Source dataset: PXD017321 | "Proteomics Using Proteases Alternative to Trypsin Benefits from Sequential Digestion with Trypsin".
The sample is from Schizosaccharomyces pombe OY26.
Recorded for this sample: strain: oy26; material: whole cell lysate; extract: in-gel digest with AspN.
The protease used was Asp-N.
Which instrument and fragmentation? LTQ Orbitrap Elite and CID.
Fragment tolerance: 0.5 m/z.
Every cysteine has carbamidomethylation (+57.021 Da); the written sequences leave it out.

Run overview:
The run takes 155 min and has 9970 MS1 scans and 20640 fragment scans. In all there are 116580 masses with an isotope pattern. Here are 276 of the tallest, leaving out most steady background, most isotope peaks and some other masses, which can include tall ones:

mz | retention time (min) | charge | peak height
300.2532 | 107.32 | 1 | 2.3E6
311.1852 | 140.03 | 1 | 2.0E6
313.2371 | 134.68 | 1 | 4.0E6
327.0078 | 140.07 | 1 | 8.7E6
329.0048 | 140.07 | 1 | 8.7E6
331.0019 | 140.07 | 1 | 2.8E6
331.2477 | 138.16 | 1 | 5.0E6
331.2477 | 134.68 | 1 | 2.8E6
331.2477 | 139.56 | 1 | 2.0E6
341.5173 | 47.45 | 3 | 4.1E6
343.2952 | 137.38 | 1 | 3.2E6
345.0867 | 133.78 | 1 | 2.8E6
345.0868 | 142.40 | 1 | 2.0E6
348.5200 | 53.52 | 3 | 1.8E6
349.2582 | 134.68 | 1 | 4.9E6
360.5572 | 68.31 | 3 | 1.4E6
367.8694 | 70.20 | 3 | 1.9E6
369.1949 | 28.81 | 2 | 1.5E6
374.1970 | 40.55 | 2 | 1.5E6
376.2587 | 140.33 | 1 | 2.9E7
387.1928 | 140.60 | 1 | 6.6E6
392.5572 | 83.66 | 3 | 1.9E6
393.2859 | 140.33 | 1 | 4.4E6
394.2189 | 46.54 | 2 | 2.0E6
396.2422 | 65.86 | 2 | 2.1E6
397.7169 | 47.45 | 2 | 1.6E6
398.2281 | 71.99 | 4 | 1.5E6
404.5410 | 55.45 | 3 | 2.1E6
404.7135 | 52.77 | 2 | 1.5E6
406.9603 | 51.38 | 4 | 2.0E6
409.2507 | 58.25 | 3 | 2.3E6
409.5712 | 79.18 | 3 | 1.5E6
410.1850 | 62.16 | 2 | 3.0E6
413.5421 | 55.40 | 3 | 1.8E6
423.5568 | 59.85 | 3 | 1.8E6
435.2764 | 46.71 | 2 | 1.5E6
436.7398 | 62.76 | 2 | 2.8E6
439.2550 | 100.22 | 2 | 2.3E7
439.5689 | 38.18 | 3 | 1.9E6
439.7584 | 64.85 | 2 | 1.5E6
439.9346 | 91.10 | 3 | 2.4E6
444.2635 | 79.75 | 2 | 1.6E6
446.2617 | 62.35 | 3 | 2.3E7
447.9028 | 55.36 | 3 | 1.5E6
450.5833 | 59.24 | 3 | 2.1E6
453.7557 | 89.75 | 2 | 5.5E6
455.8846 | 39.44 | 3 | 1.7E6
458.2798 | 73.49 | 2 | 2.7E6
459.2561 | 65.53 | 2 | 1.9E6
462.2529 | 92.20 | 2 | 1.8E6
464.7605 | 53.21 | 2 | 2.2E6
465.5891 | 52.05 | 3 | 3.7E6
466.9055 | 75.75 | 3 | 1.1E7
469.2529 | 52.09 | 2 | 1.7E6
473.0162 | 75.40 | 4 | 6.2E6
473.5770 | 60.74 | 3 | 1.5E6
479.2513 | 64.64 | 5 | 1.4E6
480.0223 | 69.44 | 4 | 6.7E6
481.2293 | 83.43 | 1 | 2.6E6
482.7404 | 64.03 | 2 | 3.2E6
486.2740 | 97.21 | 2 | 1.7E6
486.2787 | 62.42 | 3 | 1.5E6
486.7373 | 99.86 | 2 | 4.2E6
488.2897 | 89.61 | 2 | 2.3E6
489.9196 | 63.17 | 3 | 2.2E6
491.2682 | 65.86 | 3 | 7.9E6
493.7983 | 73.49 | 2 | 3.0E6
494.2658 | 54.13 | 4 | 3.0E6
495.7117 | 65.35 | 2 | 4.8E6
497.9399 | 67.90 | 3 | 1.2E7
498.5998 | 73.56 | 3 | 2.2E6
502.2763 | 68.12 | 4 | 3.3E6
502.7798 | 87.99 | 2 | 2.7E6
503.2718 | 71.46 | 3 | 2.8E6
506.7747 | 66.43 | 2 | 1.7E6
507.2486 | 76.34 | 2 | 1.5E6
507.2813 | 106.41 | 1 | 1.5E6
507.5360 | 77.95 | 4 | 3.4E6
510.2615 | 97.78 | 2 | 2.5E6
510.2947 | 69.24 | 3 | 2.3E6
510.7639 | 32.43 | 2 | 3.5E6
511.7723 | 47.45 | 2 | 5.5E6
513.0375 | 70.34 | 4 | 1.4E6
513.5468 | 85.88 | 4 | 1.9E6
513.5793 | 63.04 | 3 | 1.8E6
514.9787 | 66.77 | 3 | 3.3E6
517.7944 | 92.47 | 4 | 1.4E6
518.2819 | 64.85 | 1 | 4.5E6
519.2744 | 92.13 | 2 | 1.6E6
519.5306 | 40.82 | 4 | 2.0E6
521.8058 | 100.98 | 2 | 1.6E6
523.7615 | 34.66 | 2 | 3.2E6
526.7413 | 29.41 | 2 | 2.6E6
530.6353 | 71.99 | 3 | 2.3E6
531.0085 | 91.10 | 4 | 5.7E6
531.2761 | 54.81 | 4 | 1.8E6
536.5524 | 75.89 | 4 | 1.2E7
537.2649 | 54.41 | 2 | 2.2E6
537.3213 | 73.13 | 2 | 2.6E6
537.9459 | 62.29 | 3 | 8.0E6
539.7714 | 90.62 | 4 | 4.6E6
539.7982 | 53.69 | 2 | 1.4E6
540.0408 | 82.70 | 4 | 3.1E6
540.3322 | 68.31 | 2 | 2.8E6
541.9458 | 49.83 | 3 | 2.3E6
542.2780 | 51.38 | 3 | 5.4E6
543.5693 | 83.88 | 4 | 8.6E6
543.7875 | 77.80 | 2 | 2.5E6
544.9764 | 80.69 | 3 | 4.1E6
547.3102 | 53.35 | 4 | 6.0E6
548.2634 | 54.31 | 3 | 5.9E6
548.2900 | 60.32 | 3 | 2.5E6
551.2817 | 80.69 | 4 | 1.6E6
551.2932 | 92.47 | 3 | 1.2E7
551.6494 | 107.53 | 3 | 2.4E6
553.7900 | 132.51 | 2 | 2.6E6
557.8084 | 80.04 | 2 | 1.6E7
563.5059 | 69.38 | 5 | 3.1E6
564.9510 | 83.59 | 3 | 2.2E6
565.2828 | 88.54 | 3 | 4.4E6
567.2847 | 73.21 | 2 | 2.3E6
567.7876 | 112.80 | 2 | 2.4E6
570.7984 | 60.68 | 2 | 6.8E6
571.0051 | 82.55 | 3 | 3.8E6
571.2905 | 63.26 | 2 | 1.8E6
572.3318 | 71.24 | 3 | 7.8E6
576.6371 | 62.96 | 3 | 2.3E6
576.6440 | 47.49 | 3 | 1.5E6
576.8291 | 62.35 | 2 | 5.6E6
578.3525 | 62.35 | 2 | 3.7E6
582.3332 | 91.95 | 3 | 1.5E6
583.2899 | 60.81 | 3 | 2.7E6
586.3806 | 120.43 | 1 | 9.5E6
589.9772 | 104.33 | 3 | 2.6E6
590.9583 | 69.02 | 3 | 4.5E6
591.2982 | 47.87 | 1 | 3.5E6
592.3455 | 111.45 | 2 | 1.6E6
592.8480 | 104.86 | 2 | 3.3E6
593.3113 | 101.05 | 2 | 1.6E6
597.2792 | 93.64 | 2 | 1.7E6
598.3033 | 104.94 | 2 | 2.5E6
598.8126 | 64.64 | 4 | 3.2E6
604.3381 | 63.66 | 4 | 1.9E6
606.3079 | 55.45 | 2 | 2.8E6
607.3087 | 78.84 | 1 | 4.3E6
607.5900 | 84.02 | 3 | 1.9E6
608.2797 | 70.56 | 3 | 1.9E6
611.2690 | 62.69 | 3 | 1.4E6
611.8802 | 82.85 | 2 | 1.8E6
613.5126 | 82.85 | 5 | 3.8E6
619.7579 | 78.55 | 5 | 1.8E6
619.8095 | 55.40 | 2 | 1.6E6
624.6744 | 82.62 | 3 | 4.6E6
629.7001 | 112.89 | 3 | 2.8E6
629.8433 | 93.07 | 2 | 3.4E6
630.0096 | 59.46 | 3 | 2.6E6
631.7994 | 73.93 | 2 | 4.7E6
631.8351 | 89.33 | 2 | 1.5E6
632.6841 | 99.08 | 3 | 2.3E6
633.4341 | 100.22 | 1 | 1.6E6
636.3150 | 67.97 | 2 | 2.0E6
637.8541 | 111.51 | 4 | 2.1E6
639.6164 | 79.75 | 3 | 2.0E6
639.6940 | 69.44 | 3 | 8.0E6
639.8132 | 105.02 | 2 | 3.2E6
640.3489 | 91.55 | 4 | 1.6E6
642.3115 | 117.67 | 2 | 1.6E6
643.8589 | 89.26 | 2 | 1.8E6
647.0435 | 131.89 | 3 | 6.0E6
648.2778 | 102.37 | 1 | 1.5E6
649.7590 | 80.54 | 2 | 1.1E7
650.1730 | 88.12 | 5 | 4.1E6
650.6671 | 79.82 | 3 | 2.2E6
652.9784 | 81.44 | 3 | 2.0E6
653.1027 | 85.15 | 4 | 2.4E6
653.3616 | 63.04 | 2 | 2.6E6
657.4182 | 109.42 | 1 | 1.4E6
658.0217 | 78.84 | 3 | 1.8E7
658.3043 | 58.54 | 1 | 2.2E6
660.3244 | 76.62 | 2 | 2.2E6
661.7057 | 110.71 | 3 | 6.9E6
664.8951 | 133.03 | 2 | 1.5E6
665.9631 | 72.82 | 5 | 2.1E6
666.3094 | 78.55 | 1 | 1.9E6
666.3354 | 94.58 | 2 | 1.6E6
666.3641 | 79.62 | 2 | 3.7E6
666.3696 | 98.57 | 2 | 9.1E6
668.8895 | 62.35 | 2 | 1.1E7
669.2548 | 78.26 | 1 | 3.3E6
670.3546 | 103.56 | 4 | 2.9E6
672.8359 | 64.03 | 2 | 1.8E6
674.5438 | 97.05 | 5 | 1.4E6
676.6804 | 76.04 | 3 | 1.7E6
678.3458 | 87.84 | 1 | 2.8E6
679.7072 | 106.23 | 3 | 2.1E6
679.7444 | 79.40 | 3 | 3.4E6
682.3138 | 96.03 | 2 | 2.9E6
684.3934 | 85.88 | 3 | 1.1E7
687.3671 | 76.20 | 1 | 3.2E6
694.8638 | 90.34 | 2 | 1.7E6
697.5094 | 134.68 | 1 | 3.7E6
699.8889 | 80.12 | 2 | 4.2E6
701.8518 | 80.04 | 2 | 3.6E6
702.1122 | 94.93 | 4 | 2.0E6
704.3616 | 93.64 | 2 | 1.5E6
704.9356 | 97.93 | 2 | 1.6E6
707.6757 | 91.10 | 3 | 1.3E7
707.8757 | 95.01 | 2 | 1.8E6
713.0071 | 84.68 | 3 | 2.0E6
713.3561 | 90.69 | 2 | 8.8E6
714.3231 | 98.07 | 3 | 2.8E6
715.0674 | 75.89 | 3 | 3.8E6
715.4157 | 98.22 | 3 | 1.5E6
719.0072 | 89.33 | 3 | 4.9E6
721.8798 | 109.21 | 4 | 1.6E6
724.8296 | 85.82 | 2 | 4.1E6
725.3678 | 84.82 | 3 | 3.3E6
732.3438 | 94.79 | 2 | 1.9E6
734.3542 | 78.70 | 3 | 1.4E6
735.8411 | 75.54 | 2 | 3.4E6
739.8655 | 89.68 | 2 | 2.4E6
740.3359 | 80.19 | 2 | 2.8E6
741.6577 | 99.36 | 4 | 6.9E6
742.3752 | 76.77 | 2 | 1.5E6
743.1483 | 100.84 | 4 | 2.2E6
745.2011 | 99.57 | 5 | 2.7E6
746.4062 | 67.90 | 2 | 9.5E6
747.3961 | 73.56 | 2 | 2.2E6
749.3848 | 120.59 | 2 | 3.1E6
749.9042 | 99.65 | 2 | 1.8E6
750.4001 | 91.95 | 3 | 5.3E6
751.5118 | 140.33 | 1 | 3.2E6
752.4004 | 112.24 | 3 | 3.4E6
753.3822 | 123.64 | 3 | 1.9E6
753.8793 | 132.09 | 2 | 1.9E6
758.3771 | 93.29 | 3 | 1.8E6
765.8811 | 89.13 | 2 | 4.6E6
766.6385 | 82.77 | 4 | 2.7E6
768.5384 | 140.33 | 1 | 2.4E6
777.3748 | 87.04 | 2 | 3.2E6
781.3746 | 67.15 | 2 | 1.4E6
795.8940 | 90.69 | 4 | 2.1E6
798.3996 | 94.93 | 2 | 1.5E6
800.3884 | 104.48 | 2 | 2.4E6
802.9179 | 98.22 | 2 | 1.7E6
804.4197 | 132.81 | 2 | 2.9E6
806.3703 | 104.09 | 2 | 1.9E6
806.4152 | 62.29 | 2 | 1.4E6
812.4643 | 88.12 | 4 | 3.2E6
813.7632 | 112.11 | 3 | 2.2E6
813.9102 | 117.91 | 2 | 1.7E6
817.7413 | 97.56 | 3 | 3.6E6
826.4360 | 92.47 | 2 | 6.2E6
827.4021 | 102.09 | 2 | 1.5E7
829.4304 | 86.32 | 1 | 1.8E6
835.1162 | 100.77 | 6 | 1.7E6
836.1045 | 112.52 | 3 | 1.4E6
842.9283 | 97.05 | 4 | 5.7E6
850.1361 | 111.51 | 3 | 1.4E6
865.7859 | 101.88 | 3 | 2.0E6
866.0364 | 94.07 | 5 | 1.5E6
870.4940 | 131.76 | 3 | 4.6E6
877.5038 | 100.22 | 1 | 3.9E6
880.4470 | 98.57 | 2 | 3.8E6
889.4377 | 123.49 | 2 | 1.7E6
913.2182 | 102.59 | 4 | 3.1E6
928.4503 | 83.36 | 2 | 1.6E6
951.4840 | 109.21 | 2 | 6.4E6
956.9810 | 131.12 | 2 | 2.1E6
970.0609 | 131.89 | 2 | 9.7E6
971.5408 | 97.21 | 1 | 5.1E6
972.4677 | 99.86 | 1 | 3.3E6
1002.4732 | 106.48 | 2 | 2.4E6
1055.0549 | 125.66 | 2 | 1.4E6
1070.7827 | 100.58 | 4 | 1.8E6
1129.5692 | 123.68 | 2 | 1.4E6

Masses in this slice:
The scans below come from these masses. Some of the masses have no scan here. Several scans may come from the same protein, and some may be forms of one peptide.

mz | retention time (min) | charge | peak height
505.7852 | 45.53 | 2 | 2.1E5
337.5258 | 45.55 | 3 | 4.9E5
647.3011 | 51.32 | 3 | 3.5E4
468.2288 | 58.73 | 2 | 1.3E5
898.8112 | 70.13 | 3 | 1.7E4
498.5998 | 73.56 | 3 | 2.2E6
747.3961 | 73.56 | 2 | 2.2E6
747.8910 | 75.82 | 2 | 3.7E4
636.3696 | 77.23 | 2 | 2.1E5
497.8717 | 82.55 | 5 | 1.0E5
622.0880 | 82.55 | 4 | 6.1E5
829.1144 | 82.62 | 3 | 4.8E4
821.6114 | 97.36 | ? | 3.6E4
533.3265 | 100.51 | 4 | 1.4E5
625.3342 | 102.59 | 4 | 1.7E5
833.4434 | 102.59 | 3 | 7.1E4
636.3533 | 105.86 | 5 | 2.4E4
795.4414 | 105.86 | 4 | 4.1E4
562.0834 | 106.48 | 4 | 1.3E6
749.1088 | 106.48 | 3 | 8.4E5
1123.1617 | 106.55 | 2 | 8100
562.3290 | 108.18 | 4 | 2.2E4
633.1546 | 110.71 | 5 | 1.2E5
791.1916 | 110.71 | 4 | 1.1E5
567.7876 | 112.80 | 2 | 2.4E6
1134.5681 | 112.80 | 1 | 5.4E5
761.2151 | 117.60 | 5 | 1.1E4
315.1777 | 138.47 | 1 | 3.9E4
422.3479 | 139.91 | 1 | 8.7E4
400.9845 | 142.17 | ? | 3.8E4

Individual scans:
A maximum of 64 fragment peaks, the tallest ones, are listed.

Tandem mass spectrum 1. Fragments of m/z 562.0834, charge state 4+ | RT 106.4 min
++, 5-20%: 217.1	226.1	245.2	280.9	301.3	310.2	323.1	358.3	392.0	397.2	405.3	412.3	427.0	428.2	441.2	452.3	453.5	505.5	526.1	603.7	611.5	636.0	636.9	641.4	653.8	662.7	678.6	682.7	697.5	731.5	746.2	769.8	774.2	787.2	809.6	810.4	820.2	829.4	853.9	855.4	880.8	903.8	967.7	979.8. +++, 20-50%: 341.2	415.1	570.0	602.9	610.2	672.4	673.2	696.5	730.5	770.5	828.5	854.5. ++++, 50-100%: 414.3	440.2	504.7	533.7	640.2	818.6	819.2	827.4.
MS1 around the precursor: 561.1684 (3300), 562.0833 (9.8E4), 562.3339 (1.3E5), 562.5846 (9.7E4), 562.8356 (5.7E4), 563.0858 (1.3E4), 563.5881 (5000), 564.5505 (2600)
Peptide call: DPQVVAPFLPKLLPGLYHIK, 0.99
Protein: Elongation factor 3 (tef3, O94489)
Fragment annotation:
ion	m/z
b3-H2O	323.1
b3	341.2
y3	397.2
a4	412.3
y7²⁺	414.3
y11³⁺	427.0
b4	440.2
b4 M+1	441.2
y15³⁺	570.0
y16³⁺	602.9
b6	610.2
y17³⁺	636.0
y11²⁺	640.2
y5	673.2
y12²⁺	696.5
y6	730.5
y6 M+1	731.5
y13²⁺	769.8
b15²⁺	787.2
y14²⁺	818.6
y7	827.4
y7 M+1	828.5
y15²⁺	853.9
y16²⁺	903.8
b9	967.7

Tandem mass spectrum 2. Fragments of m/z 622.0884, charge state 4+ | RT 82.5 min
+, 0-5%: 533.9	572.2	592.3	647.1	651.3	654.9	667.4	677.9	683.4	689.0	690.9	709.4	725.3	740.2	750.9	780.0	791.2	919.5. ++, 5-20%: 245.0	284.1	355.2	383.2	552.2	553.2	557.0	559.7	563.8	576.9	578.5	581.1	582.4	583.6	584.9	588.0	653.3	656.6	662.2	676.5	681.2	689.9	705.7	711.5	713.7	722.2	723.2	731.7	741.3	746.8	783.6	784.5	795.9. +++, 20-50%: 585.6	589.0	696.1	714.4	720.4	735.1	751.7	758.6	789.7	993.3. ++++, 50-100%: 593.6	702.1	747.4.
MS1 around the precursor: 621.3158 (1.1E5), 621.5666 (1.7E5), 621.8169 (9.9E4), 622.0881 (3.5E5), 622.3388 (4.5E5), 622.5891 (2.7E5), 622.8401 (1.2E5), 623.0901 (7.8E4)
Peptide call: DPAVPIKDRDEIVKALKENSFT, 0.99
Protein: Elongation factor 3 (tef3, O94489)
Fragment annotation:
ion	m/z
b3	284.1
b4	383.2
b16³⁺	588.0
y15³⁺	589.0
b6	593.6
y12²⁺	689.9
y18³⁺	702.1
y6	725.3
y13²⁺	747.4
y20³⁺	758.6

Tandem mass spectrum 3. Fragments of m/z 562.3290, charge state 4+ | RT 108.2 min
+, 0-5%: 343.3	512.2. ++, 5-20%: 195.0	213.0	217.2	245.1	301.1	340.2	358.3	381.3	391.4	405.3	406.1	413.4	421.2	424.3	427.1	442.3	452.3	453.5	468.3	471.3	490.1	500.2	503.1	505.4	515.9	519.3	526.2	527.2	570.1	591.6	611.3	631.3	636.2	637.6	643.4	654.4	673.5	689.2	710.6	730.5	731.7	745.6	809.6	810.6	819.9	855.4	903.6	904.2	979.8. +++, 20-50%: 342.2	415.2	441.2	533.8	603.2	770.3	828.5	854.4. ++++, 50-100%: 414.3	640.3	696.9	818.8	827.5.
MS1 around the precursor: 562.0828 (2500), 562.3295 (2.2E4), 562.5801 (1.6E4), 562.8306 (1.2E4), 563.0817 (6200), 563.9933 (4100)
Against scan 1, this peptide measures about 0.98 Da heavier. Recurring here: that scan's y11²⁺, y11³⁺, y12²⁺, y14²⁺, y15²⁺, y15³⁺, y16²⁺ and y16³⁺.
Peptide call: DPQ[+0.9840]VVAPFLPKLLPGLYHIK, 0.98
Protein: Elongation factor 3 (tef3, O94489)
Fragment annotation:
ion	m/z
b2	213.0
b3	342.2
y7²⁺	414.3
y11³⁺	427.1
b4	441.2
b4 M+1	442.3
y15³⁺	570.1
y10²⁺	591.6
y16³⁺	603.2
b6	611.3
y11²⁺	640.3
b12²⁺	654.4
y5	673.5
y12²⁺	696.9
b13²⁺	710.6
y6	730.5
y13²⁺	770.3
y7-H2O or y14-H2O²⁺	809.6
y14²⁺	818.8
y7	827.5
y7 M+1	828.5
y15²⁺	854.4
y16²⁺	903.6

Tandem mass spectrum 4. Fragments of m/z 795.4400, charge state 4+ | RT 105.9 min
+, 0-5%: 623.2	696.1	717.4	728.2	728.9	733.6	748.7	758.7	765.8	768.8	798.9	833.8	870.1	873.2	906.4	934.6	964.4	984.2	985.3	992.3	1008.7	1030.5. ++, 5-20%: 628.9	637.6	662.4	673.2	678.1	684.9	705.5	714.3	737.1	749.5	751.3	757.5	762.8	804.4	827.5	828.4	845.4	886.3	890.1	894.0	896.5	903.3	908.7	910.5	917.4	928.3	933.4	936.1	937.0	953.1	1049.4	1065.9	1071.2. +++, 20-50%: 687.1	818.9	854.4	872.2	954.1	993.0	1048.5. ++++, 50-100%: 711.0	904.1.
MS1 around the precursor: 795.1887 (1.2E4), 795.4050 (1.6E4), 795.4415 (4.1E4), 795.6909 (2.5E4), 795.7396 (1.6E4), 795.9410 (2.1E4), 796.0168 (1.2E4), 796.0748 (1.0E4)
Peptide call: DNM[+15.9949]SKLVEDPQVVAPFLPKLLPGLYHIK selected as M+1, 0.98
Protein: Elongation factor 3 (tef3, O94489)
Fragment annotation:
ion	m/z
b11²⁺	637.6
b12²⁺	687.1
b6	705.5
y19³⁺	711.0
b7	804.4
y14²⁺	818.9
y7	827.5
y15²⁺	854.4
b8	933.4
y17²⁺	953.1
b9	1048.5
b9 M+1	1049.4
y19²⁺	1065.9

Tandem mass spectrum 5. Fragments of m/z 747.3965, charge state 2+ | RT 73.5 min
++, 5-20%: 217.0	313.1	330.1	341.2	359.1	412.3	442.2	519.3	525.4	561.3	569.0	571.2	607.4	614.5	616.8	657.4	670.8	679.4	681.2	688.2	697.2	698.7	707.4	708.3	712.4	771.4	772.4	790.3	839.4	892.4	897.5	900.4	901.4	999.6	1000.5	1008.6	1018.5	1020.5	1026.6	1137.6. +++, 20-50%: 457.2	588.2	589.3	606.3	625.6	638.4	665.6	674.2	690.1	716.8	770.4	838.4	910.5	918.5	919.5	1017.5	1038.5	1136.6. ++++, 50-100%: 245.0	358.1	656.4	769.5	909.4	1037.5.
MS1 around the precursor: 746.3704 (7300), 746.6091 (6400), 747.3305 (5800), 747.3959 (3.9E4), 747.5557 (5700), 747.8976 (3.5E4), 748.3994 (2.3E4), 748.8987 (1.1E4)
Peptide call: DEIVKALKENSFT, 0.99
Protein: Elongation factor 3 (tef3, O94489)
Fragment annotation:
ion	m/z
a2	217.0
b2	245.0
a3	330.1
b3	358.1
b3 M+1	359.1
b4	457.2
y9²⁺	519.3
y10²⁺	569.0
y11²⁺	625.6
b6-H2O	638.4
b6	656.4
b6 M+1	657.4
y12²⁺	690.1
b7	769.5
b7 M+1	770.4
y7	838.4
y7 M+1	839.4
y8-NH3	892.4
b8	897.5
y8	909.4
y8 M+1	910.5
b9-H2O	1008.6
y9-NH3	1020.5
b9	1026.6
y9	1037.5
y9 M+1	1038.5
y10	1136.6
y10 M+1	1137.6

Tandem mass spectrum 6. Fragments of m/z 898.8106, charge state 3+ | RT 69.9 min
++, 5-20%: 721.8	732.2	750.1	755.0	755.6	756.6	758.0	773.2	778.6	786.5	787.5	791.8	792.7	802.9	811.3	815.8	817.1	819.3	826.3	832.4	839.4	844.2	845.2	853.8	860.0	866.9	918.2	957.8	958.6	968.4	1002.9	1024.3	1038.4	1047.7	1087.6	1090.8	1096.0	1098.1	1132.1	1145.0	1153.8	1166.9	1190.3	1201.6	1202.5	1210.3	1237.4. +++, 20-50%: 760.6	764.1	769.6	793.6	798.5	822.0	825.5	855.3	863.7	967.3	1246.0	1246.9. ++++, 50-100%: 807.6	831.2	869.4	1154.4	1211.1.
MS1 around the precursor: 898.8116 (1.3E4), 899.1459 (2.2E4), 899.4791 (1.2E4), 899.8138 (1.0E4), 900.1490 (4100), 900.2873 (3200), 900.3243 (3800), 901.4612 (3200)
Peptide call: DTKAEVKKQSKETMTKVCTLIANA, 0.90
Protein: Elongation factor 3 (tef3, O94489)
Fragment annotation:
ion	m/z
b14²⁺	802.9
b21³⁺	807.6
b22³⁺	831.2
b23³⁺	869.4
b17²⁺	967.3
y10	1090.8
b20²⁺	1154.4
b21²⁺	1211.1
b22²⁺	1246.0

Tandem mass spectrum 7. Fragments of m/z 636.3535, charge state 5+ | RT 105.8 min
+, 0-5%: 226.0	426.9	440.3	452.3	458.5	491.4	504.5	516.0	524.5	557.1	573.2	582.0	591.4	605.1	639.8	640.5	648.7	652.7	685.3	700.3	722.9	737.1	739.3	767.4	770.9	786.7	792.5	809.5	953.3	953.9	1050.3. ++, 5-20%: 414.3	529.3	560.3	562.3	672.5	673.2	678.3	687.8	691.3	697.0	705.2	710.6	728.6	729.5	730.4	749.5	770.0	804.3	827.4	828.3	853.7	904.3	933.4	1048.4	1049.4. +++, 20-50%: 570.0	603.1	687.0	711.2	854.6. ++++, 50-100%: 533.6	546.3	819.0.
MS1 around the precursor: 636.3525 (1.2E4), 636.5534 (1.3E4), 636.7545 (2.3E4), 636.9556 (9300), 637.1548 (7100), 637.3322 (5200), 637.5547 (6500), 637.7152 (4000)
Against scan 1, the neutral mass is about 932.43 Da heavier. Recurring here: that scan's y5, y7, y7²⁺, y14²⁺ and y15³⁺.
Peptide call: DNM[+15.9949]SKLVEDPQVVAPFLPKLLPGLYHIK, 0.99
Protein: Elongation factor 3 (tef3, O94489)
Fragment annotation:
ion	m/z
y7²⁺	414.3
y14³⁺	546.3
y4	560.3
y15³⁺	570.0
y5	673.2
b12²⁺	687.0
b6	705.2
y19³⁺	711.2
b7	804.3
y14²⁺	819.0
y7	827.4
y7 M+1	828.3
b8	933.4
y17²⁺	953.3
b9	1048.4
b9 M+1	1049.4

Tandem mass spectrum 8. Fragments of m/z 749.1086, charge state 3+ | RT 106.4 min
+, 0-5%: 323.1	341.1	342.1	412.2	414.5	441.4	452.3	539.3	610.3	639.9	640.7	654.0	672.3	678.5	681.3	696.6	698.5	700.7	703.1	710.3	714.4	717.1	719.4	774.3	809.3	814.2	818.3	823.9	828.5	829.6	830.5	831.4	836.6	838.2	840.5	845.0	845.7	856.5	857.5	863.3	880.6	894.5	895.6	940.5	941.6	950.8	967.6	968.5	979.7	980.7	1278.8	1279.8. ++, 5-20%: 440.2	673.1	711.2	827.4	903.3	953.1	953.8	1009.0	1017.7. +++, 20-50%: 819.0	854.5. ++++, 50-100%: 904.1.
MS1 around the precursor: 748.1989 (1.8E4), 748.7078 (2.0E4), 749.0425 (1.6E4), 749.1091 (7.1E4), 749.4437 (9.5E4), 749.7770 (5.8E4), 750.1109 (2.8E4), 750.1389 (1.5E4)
The same neutral mass as scan 1, in a different charge state and at about the same time. Shared peaks include scan 1's b3, b4, b6, y7, y11²⁺ and y12²⁺.
Peptide call: DPQVVAPFLPKLLPGLYHIK, 0.90
Protein: Elongation factor 3 (tef3, O94489)
Fragment annotation:
ion	m/z
b3	341.1
a4	412.2
b4	440.2
b4 M+1	441.4
b5	539.3
b6	610.3
y11²⁺	639.9
y18-NH3³⁺	673.1
y12²⁺	696.6
y7	827.4
y7 M+1	828.5
b8	854.5
y17²⁺	953.1
y11	1278.8
y11 M+1	1279.8

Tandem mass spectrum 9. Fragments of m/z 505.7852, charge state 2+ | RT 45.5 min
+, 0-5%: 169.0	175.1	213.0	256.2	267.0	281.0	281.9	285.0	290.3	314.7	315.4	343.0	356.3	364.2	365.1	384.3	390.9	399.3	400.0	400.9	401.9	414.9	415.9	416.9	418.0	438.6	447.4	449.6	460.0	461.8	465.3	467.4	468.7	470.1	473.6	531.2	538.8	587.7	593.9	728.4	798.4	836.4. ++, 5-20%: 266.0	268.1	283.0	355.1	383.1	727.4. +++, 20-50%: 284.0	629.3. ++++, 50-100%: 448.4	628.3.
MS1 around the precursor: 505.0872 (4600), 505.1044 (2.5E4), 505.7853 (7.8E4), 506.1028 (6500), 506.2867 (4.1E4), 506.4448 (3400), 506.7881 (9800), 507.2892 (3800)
Peptide call: DPAVPIKDR, 0.99
Protein: Elongation factor 3 (tef3, O94489)
Fragment annotation:
ion	m/z
y1	175.1
b2	213.0
a3	256.2
b3	284.0
y5²⁺	314.7
y6²⁺	364.2
b4	383.1
b4 M+1	384.3
y8²⁺	448.4
y5	628.3
y5 M+1	629.3
y6	727.4
y6 M+1	728.4
y7	798.4

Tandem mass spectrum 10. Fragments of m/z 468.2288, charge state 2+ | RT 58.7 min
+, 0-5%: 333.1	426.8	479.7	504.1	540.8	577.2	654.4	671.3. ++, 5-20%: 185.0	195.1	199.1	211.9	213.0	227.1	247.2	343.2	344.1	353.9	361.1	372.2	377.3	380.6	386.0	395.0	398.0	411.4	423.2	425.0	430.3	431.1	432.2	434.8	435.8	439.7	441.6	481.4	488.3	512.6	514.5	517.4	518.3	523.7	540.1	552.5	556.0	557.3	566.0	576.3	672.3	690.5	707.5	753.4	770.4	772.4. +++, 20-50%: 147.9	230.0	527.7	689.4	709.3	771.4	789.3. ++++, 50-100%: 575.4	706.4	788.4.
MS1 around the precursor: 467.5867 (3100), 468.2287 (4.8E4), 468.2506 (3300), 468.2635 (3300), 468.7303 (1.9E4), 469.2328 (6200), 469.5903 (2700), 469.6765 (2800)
Peptide call: DNMSKLVE, 0.99
Protein: Elongation factor 3 (tef3, O94489)
Fragment annotation:
ion	m/z
y1	147.9
b2-NH3	213.0
b2	230.0
y2	247.2
a3	333.1
b3	361.1
y4	488.3
y5-H2O	557.3
y5	575.4
b5	576.3
b5 M+1	577.2
b6-H2O	671.3
b6-NH3	672.3
b6	689.4
b6 M+1	690.5
y6	706.4
y6 M+1	707.5
b7-H2O	770.4
b7-NH3	771.4
b7-NH3 M+1	772.4
b7	788.4
b7 M+1	789.3

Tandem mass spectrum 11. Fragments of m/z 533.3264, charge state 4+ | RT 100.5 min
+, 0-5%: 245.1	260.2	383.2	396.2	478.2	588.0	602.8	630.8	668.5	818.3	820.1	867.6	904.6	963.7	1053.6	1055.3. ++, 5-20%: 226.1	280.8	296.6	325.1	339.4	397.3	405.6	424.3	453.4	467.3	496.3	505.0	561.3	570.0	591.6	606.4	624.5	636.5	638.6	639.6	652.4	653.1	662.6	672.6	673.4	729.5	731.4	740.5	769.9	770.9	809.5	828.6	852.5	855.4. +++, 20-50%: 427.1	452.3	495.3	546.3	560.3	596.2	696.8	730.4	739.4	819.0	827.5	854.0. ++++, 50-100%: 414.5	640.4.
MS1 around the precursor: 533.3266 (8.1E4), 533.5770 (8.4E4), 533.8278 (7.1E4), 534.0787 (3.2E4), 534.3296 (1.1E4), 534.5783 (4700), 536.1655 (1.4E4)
Relative to scan 8, the neutral mass is about 115.03 Da lighter. Recurring here: that scan's y7, y11²⁺ and y12²⁺. Shifted by that mass: that scan's b3 to 226.1 (b2 here), b4 to 325.1 (b3 here), b5 to 424.3 (b4 here), b6 to 495.3 (b5 here), b8 to 739.4 (b7 here).
Peptide call: PQVVAPFLPKLLPGLYHIK, 0.99
Protein: Elongation factor 3 (tef3, O94489)
Fragment annotation:
ion	m/z
b2	226.1
y2	260.2
y4²⁺	280.8
b3	325.1
a4	396.2
y3	397.3
y7²⁺	414.5
b4	424.3
b5-NH3	478.2
b5	495.3
b5 M+1	496.3
y14³⁺	546.3
y4	560.3
y4 M+1	561.3
y15³⁺	570.0
b11²⁺	596.2
b17³⁺	624.5
y11²⁺	640.4
b12²⁺	652.4
y5	673.4
y12²⁺	696.8
b14²⁺	729.5
y6	730.4
y6 M+1	731.4
b7	739.4
b7 M+1	740.5
y13²⁺	769.9
y7-H2O	809.5
y7	827.5
y7 M+1	828.6
b8	852.5
y15²⁺	854.0
b16²⁺	867.6
y9	1053.6

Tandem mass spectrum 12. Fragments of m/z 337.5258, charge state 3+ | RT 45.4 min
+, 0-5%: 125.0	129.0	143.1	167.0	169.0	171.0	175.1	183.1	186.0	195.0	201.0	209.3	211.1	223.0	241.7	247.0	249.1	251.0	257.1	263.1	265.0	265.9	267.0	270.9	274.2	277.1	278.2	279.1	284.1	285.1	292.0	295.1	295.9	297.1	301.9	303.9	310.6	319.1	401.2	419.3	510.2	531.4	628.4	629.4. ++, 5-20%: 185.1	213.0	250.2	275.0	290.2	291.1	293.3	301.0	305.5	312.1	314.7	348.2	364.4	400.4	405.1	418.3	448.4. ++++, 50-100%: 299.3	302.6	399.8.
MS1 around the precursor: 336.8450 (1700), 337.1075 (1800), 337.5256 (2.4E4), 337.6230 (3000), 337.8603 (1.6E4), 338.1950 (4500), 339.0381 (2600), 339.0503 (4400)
The same neutral mass as scan 9, in a different charge state and at about the same time. Recurring here: scan 9's b2, b3, y1, y5, y5²⁺, y6²⁺ and y8²⁺.
Peptide call: DPAVPIKDR, 0.99
Protein: Elongation factor 3 (tef3, O94489)
Fragment annotation:
ion	m/z
y1	175.1
a2	185.1
b2	213.0
b3	284.1
y2	290.2
y8³⁺	299.3
y5²⁺	314.7
y6²⁺	364.4
y7²⁺	399.8
y3	418.3
y3 M+1	419.3
y8²⁺	448.4
y4	531.4
y5	628.4
y5 M+1	629.4

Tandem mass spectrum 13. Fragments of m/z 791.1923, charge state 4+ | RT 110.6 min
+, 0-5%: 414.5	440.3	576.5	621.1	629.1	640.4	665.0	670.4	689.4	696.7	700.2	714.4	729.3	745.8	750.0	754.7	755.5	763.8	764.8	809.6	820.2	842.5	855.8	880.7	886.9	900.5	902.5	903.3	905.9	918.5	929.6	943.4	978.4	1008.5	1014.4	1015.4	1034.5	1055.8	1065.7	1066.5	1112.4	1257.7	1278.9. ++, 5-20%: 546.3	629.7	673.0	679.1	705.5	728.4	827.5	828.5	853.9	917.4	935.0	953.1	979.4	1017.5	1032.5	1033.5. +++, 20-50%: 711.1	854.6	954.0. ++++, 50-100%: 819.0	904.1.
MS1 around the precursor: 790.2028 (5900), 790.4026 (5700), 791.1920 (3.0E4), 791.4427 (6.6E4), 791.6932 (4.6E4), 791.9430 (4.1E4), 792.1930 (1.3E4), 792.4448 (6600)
Compared with scan 7, the neutral mass is about 15.99 Da lighter. Recurring here: that scan's y7, y17²⁺ and y19³⁺. Moved by the same mass, divided by the ion's charge: scan 7's b6 to 689.4, b8 to 917.4, b9 to 1032.5, b12²⁺ to 679.1.
Peptide call: DNMSKLVEDPQVVAPFLPKLLPGLYHIK, 0.99
Protein: Elongation factor 3 (tef3, O94489)
Fragment annotation:
ion	m/z
b11²⁺	629.7
b12²⁺	679.1
b6	689.4
y19³⁺	711.1
y7	827.5
y7 M+1	828.5
y15²⁺	853.9
b8	917.4
b8 M+1	918.5
y17²⁺	953.1
b9	1032.5
b9 M+1	1033.5
y19²⁺	1065.7
b11	1257.7
y11	1278.9

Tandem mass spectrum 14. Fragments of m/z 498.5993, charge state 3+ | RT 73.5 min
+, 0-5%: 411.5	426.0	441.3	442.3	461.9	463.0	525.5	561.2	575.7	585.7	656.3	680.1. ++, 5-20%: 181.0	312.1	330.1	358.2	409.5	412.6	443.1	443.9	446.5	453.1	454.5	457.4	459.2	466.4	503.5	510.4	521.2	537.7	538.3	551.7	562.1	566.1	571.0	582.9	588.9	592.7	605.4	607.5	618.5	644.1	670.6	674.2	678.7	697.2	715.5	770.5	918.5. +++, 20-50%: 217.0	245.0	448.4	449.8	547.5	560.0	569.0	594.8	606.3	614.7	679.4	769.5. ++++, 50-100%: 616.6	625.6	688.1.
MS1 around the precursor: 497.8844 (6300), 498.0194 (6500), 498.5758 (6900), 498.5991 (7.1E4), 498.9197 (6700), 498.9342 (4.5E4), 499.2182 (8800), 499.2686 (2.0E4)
Same neutral mass as scan 5, in a different charge state and at about the same time. The peaks in common include that scan's b2, b3, b4, b6, b7, y10²⁺ and y11²⁺.
Peptide call: DEIVKALKENSFT, 0.99
Protein: Elongation factor 3 (tef3, O94489)
Fragment annotation:
ion	m/z
a2	217.0
b2	245.0
a3	330.1
b3	358.2
b8²⁺	449.8
b4	457.4
y9-H2O²⁺	510.4
y10-H2O²⁺	560.0
y10²⁺	569.0
b10²⁺	571.0
b11-H2O²⁺	605.4
b11²⁺	614.7
y11-H2O²⁺	616.6
y11²⁺	625.6
b6	656.3
b12²⁺	688.1
b7	769.5
b7 M+1	770.5

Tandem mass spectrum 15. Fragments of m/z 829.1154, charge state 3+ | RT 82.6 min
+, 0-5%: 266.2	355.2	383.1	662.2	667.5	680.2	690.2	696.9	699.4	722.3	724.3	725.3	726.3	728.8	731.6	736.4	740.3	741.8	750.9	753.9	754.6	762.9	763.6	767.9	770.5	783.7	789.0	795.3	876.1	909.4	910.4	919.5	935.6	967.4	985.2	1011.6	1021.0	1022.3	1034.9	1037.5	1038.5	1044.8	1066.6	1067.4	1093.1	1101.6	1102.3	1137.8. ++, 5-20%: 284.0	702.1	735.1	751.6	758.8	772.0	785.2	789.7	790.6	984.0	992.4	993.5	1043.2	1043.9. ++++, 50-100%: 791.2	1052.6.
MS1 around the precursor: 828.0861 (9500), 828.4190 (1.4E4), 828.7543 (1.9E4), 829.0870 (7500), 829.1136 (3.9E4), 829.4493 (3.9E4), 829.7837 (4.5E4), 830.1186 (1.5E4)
The same neutral mass as scan 2, in a different charge state and at about the same time. Recurring here: that scan's b3, b4, y6 and y18³⁺.
Peptide call: DPAVPIKDRDEIVKALKENSFT, 0.90
Protein: Elongation factor 3 (tef3, O94489)
Fragment annotation:
ion	m/z
b3-H2O	266.2
b3	284.0
a4	355.2
b4	383.1
y18³⁺	702.1
y6	725.3
y6 M+1	726.3
y21-NH3³⁺ or y21-H2O³⁺	785.2
b14²⁺	789.0
b21³⁺	789.7
y21³⁺	791.2
y8	909.4
y8 M+1	910.4
b9	992.4
y9	1037.5
y18²⁺	1052.6
b19²⁺	1066.6

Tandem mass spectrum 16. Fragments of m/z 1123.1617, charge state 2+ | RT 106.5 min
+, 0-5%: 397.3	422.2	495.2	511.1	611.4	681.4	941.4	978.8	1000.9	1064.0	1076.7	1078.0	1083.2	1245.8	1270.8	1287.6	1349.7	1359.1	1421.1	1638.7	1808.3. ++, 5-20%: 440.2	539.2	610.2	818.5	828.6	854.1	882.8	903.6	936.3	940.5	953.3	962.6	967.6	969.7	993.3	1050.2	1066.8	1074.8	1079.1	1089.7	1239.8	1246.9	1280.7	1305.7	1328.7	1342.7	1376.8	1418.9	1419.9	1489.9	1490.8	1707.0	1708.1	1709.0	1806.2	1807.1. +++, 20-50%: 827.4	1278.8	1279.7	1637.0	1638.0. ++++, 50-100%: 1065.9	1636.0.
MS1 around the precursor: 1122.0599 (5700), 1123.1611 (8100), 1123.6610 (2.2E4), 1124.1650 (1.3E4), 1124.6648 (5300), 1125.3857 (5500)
Same neutral mass as scan 1, in a different charge state and at about the same time. Recurring here: scan 1's b4, b6, b9, y3, y7, y14²⁺, y15²⁺ and y16²⁺.
Peptide call: DPQVVAPFLPKLLPGLYHIK, 0.99
Protein: Elongation factor 3 (tef3, O94489)
Fragment annotation:
ion	m/z
y3	397.3
b4-H2O	422.2
b4	440.2
a5	511.1
b5	539.2
b6	610.2
b6 M+1	611.4
y14²⁺	818.5
y7	827.4
y15²⁺	854.1
y16²⁺	903.6
y8	940.5
y8 M+1	941.4
y17²⁺	953.3
b9	967.6
y19²⁺	1065.9
y11	1278.8
y11 M+1	1279.7
b12	1305.7
b13	1418.9
b13 M+1	1419.9
y14	1636.0
y14 M+1	1637.0
y15	1707.0
y15 M+1	1708.1
y16	1806.2
y16 M+1	1807.1

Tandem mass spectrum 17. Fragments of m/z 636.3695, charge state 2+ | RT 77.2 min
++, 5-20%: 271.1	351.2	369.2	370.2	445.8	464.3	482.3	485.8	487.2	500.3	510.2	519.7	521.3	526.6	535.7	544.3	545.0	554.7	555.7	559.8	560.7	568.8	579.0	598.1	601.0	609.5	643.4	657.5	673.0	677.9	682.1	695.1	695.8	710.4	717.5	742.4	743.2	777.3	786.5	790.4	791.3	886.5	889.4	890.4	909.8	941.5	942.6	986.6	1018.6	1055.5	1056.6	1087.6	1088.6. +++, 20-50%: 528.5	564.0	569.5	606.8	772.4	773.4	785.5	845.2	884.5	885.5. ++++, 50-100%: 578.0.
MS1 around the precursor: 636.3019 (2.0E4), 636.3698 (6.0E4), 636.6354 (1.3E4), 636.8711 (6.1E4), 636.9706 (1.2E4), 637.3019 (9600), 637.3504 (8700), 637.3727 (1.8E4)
Peptide call: AITTLERVGNVV, 0.99
Protein: Elongation factor 3 (tef3, O94489)
Fragment annotation:
ion	m/z
b4-H2O	369.2
y4-H2O	370.2
b5-H2O	482.3
y5	487.2
b5	500.3
b10²⁺	528.5
y10²⁺	544.3
b11²⁺	578.0
y11²⁺	601.0
y6	643.4
y7	772.4
y7 M+1	773.4
b7	785.5
b7 M+1	786.5
b8	884.5
b9	941.5
b9 M+1	942.6
y9	986.6
b10	1055.5
b10 M+1	1056.6
y10	1087.6
y10 M+1	1088.6

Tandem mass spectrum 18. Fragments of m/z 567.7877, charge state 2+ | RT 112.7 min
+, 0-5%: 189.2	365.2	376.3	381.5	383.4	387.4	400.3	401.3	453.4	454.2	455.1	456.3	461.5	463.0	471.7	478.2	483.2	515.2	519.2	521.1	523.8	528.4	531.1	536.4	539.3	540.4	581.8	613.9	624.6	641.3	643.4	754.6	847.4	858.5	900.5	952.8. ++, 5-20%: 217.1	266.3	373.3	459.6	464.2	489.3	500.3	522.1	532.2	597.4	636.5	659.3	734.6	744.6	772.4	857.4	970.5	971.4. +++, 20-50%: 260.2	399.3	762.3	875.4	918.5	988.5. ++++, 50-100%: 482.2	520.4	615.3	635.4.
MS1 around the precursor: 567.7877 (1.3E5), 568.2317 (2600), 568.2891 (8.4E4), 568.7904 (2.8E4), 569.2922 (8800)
Peptide call: DTPSVDFILQ, 0.99
Protein: Elongation factor 3 (tef3, O94489)
Fragment annotation:
ion	m/z
b2	217.1
y2	260.2
y3	373.3
b5-H2O	482.2
b5-H2O M+1	483.2
b5	500.3
y4	520.4
b6	615.3
y5	635.4
y5 M+1	636.5
b7	762.3
a8	847.4
b8-H2O	857.4
b8-H2O M+1	858.5
b8	875.4
y8-H2O	900.5
y8	918.5
b9-H2O	970.5
b9-H2O M+1	971.4
b9	988.5

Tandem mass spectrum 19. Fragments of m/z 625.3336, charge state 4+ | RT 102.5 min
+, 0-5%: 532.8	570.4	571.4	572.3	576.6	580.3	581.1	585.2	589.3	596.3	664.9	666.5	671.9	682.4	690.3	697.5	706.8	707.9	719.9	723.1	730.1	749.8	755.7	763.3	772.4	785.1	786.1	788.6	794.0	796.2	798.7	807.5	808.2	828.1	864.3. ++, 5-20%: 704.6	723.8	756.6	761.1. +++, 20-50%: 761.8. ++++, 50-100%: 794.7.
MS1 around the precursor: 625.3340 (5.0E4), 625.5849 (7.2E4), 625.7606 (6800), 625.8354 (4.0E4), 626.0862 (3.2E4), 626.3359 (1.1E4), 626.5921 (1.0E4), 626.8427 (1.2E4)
Peptide call: DPECRSVVQRAITTLERVGNVV, 0.95
Protein: Elongation factor 3 (tef3, O94489)
Fragment annotation:
ion	m/z
b13²⁺	756.6
b20³⁺	761.8
b21³⁺	794.7
b14²⁺	807.5

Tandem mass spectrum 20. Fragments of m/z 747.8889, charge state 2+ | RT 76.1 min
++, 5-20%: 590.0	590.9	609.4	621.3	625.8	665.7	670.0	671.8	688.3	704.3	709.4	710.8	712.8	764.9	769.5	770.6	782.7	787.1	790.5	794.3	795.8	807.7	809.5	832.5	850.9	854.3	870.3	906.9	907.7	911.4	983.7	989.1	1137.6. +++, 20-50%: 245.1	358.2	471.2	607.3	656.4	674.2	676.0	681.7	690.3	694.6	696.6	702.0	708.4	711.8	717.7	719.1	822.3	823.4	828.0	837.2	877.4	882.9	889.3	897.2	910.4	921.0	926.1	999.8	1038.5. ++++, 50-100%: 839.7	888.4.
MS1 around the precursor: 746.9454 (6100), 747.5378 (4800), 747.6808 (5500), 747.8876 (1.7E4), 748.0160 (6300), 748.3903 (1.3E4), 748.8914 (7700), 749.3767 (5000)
Against scan 5, the neutral mass is about 0.98 Da heavier. The peaks in common include that scan's b2, b3, b6, b7 and y12²⁺.
Peptide call: DEIVKALKEN[+0.9840]SFT, 0.95
Protein: Elongation factor 3 (tef3, O94489)
Fragment annotation:
ion	m/z
b2	245.1
b3	358.2
b6	656.4
y12²⁺	690.3
b7	769.5
y7	839.7
y8	910.4
y8 M+1	911.4
y9	1038.5
y10	1137.6

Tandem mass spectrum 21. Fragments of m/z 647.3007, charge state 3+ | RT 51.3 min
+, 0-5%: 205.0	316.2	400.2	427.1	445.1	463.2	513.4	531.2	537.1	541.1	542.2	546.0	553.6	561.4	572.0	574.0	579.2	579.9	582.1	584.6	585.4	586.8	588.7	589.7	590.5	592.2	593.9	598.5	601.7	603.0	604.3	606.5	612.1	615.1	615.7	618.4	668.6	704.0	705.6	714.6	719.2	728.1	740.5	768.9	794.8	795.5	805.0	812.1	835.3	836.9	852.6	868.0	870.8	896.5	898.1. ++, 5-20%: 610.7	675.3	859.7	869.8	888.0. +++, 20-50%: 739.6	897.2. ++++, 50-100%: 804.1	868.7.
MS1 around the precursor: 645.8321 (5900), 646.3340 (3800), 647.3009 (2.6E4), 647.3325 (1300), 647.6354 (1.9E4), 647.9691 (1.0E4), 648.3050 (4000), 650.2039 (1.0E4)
Peptide call: SIAKIPGGASHAEEEEEGE, 0.99
Protein: Elongation factor 3 (tef3, O94489)
Fragment annotation:
ion	m/z
y2	205.0
y4	463.2
b5	513.4
b12²⁺	546.0
y5	592.2
b13²⁺	610.7
b14²⁺	675.3
b15²⁺	739.6
b9	795.5
b16²⁺	804.1
b17²⁺	868.7
b18²⁺	897.2

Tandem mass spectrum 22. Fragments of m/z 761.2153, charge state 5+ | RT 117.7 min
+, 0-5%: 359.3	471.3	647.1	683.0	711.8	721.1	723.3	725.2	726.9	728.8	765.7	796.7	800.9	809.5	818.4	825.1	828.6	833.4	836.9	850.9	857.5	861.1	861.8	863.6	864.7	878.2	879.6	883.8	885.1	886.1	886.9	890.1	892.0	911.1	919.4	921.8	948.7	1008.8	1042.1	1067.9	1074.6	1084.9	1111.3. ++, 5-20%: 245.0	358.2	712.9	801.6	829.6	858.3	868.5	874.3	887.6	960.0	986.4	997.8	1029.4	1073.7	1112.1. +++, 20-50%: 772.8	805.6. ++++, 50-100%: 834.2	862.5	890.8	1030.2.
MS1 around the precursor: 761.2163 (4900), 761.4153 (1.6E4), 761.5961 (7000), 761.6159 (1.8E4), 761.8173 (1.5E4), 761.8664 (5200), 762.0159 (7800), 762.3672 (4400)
Peptide call: DELINM[+15.9949]PIGSLSGGWKMKLALTRAMFKNPDILLL, 0.35; else DELINMPIGSLSGGWKM[+15.9949]KLALTRAMFKNPDILLL, 0.35; else DELINMPIGSLSGGWKMKLALTRAM[+15.9949]FKNPDILLL, 0.15; else something unlisted, 0.15
The fragments leave the site open.
Protein: Elongation factor 3 (tef3, O94489)
Fragment annotation (first sequence):
ion	m/z
y20³⁺	801.6
y23-H2O³⁺	862.5
b26³⁺	960.0

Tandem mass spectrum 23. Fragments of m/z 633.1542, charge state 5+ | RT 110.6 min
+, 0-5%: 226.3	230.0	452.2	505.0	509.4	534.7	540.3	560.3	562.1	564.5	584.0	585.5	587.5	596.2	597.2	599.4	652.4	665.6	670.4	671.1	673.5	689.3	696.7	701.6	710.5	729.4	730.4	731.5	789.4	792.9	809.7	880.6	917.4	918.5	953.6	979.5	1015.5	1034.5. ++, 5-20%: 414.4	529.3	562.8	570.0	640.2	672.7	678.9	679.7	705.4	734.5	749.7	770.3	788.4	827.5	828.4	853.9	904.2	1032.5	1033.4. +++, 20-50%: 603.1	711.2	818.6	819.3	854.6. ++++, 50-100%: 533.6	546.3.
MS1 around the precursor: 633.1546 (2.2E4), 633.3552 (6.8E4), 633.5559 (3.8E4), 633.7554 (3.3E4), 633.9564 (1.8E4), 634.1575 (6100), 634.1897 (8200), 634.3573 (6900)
The same neutral mass as scan 13, in a different charge state and at about the same time. The peaks in common include scan 13's b6, b8, b9, b12²⁺, y7 and y19³⁺.
Peptide call: DNMSKLVEDPQVVAPFLPKLLPGLYHIK, 0.99
Protein: Elongation factor 3 (tef3, O94489)
Fragment annotation:
ion	m/z
b2	230.0
y7²⁺	414.4
y14³⁺	546.3
y4	560.3
y15³⁺	570.0
y16³⁺	603.1
b12²⁺	678.9
b6	689.3
y19³⁺	711.2
y6	730.4
y6 M+1	731.5
b7	788.4
b7 M+1	789.4
y14²⁺	818.6
y7	827.5
y7 M+1	828.4
b8	917.4
b9-NH3	1015.5
b9	1032.5
b9 M+1	1033.4

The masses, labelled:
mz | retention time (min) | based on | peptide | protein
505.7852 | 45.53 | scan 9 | DPAVPIKDR | tef3
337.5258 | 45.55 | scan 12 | DPAVPIKDR | tef3
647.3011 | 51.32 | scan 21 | SIAKIPGGASHAEEEEEGE | tef3
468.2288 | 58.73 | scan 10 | DNMSKLVE | tef3
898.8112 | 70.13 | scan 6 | DTKAEVKKQSKETMTKVCTLIANA | tef3
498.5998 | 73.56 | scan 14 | DEIVKALKENSFT | tef3
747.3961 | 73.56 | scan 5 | DEIVKALKENSFT | tef3
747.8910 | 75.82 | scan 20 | DEIVKALKEN[+0.9840]SFT | tef3
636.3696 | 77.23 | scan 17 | AITTLERVGNVV | tef3
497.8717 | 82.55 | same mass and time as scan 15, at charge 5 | DPAVPIKDRDEIVKALKENSFT | tef3
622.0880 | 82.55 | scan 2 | DPAVPIKDRDEIVKALKENSFT | tef3
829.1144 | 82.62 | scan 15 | DPAVPIKDRDEIVKALKENSFT | tef3
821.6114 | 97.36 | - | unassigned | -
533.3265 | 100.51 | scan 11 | PQVVAPFLPKLLPGLYHIK | tef3
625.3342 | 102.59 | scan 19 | DPECRSVVQRAITTLERVGNVV | tef3
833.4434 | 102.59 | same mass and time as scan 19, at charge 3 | DPECRSVVQRAITTLERVGNVV | tef3
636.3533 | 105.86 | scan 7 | DNM[+15.9949]SKLVEDPQVVAPFLPKLLPGLYHIK | tef3
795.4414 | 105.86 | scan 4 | DNM[+15.9949]SKLVEDPQVVAPFLPKLLPGLYHIK selected as M+1 | tef3
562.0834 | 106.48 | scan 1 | DPQVVAPFLPKLLPGLYHIK | tef3
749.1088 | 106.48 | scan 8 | DPQVVAPFLPKLLPGLYHIK | tef3
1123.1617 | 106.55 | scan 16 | DPQVVAPFLPKLLPGLYHIK | tef3
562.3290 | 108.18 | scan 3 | DPQ[+0.9840]VVAPFLPKLLPGLYHIK | tef3
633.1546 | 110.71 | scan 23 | DNMSKLVEDPQVVAPFLPKLLPGLYHIK | tef3
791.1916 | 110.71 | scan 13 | DNMSKLVEDPQVVAPFLPKLLPGLYHIK | tef3
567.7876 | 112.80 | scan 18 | DTPSVDFILQ | tef3
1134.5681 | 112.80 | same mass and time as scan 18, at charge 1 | DTPSVDFILQ | tef3
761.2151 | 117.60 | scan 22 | DELINM[+15.9949]PIGSLSGGWKMKLALTRAMFKNPDILLL (site uncertain) | tef3
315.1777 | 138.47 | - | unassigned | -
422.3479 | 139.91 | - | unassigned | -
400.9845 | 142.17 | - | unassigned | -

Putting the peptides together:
- Scans 1, 2, 3, 4, 5, 6, 7, 8, 9, 10, 11, 12, 13, 14, 15, 16, 17, 18, 19, 20, 21, 22 and 23: 13 peptides of Elongation factor 3 (tef3, O94489). These scans cover residues 186-209, 276-303, 308-329, 415-433 and 507-572 of its 1047 residues.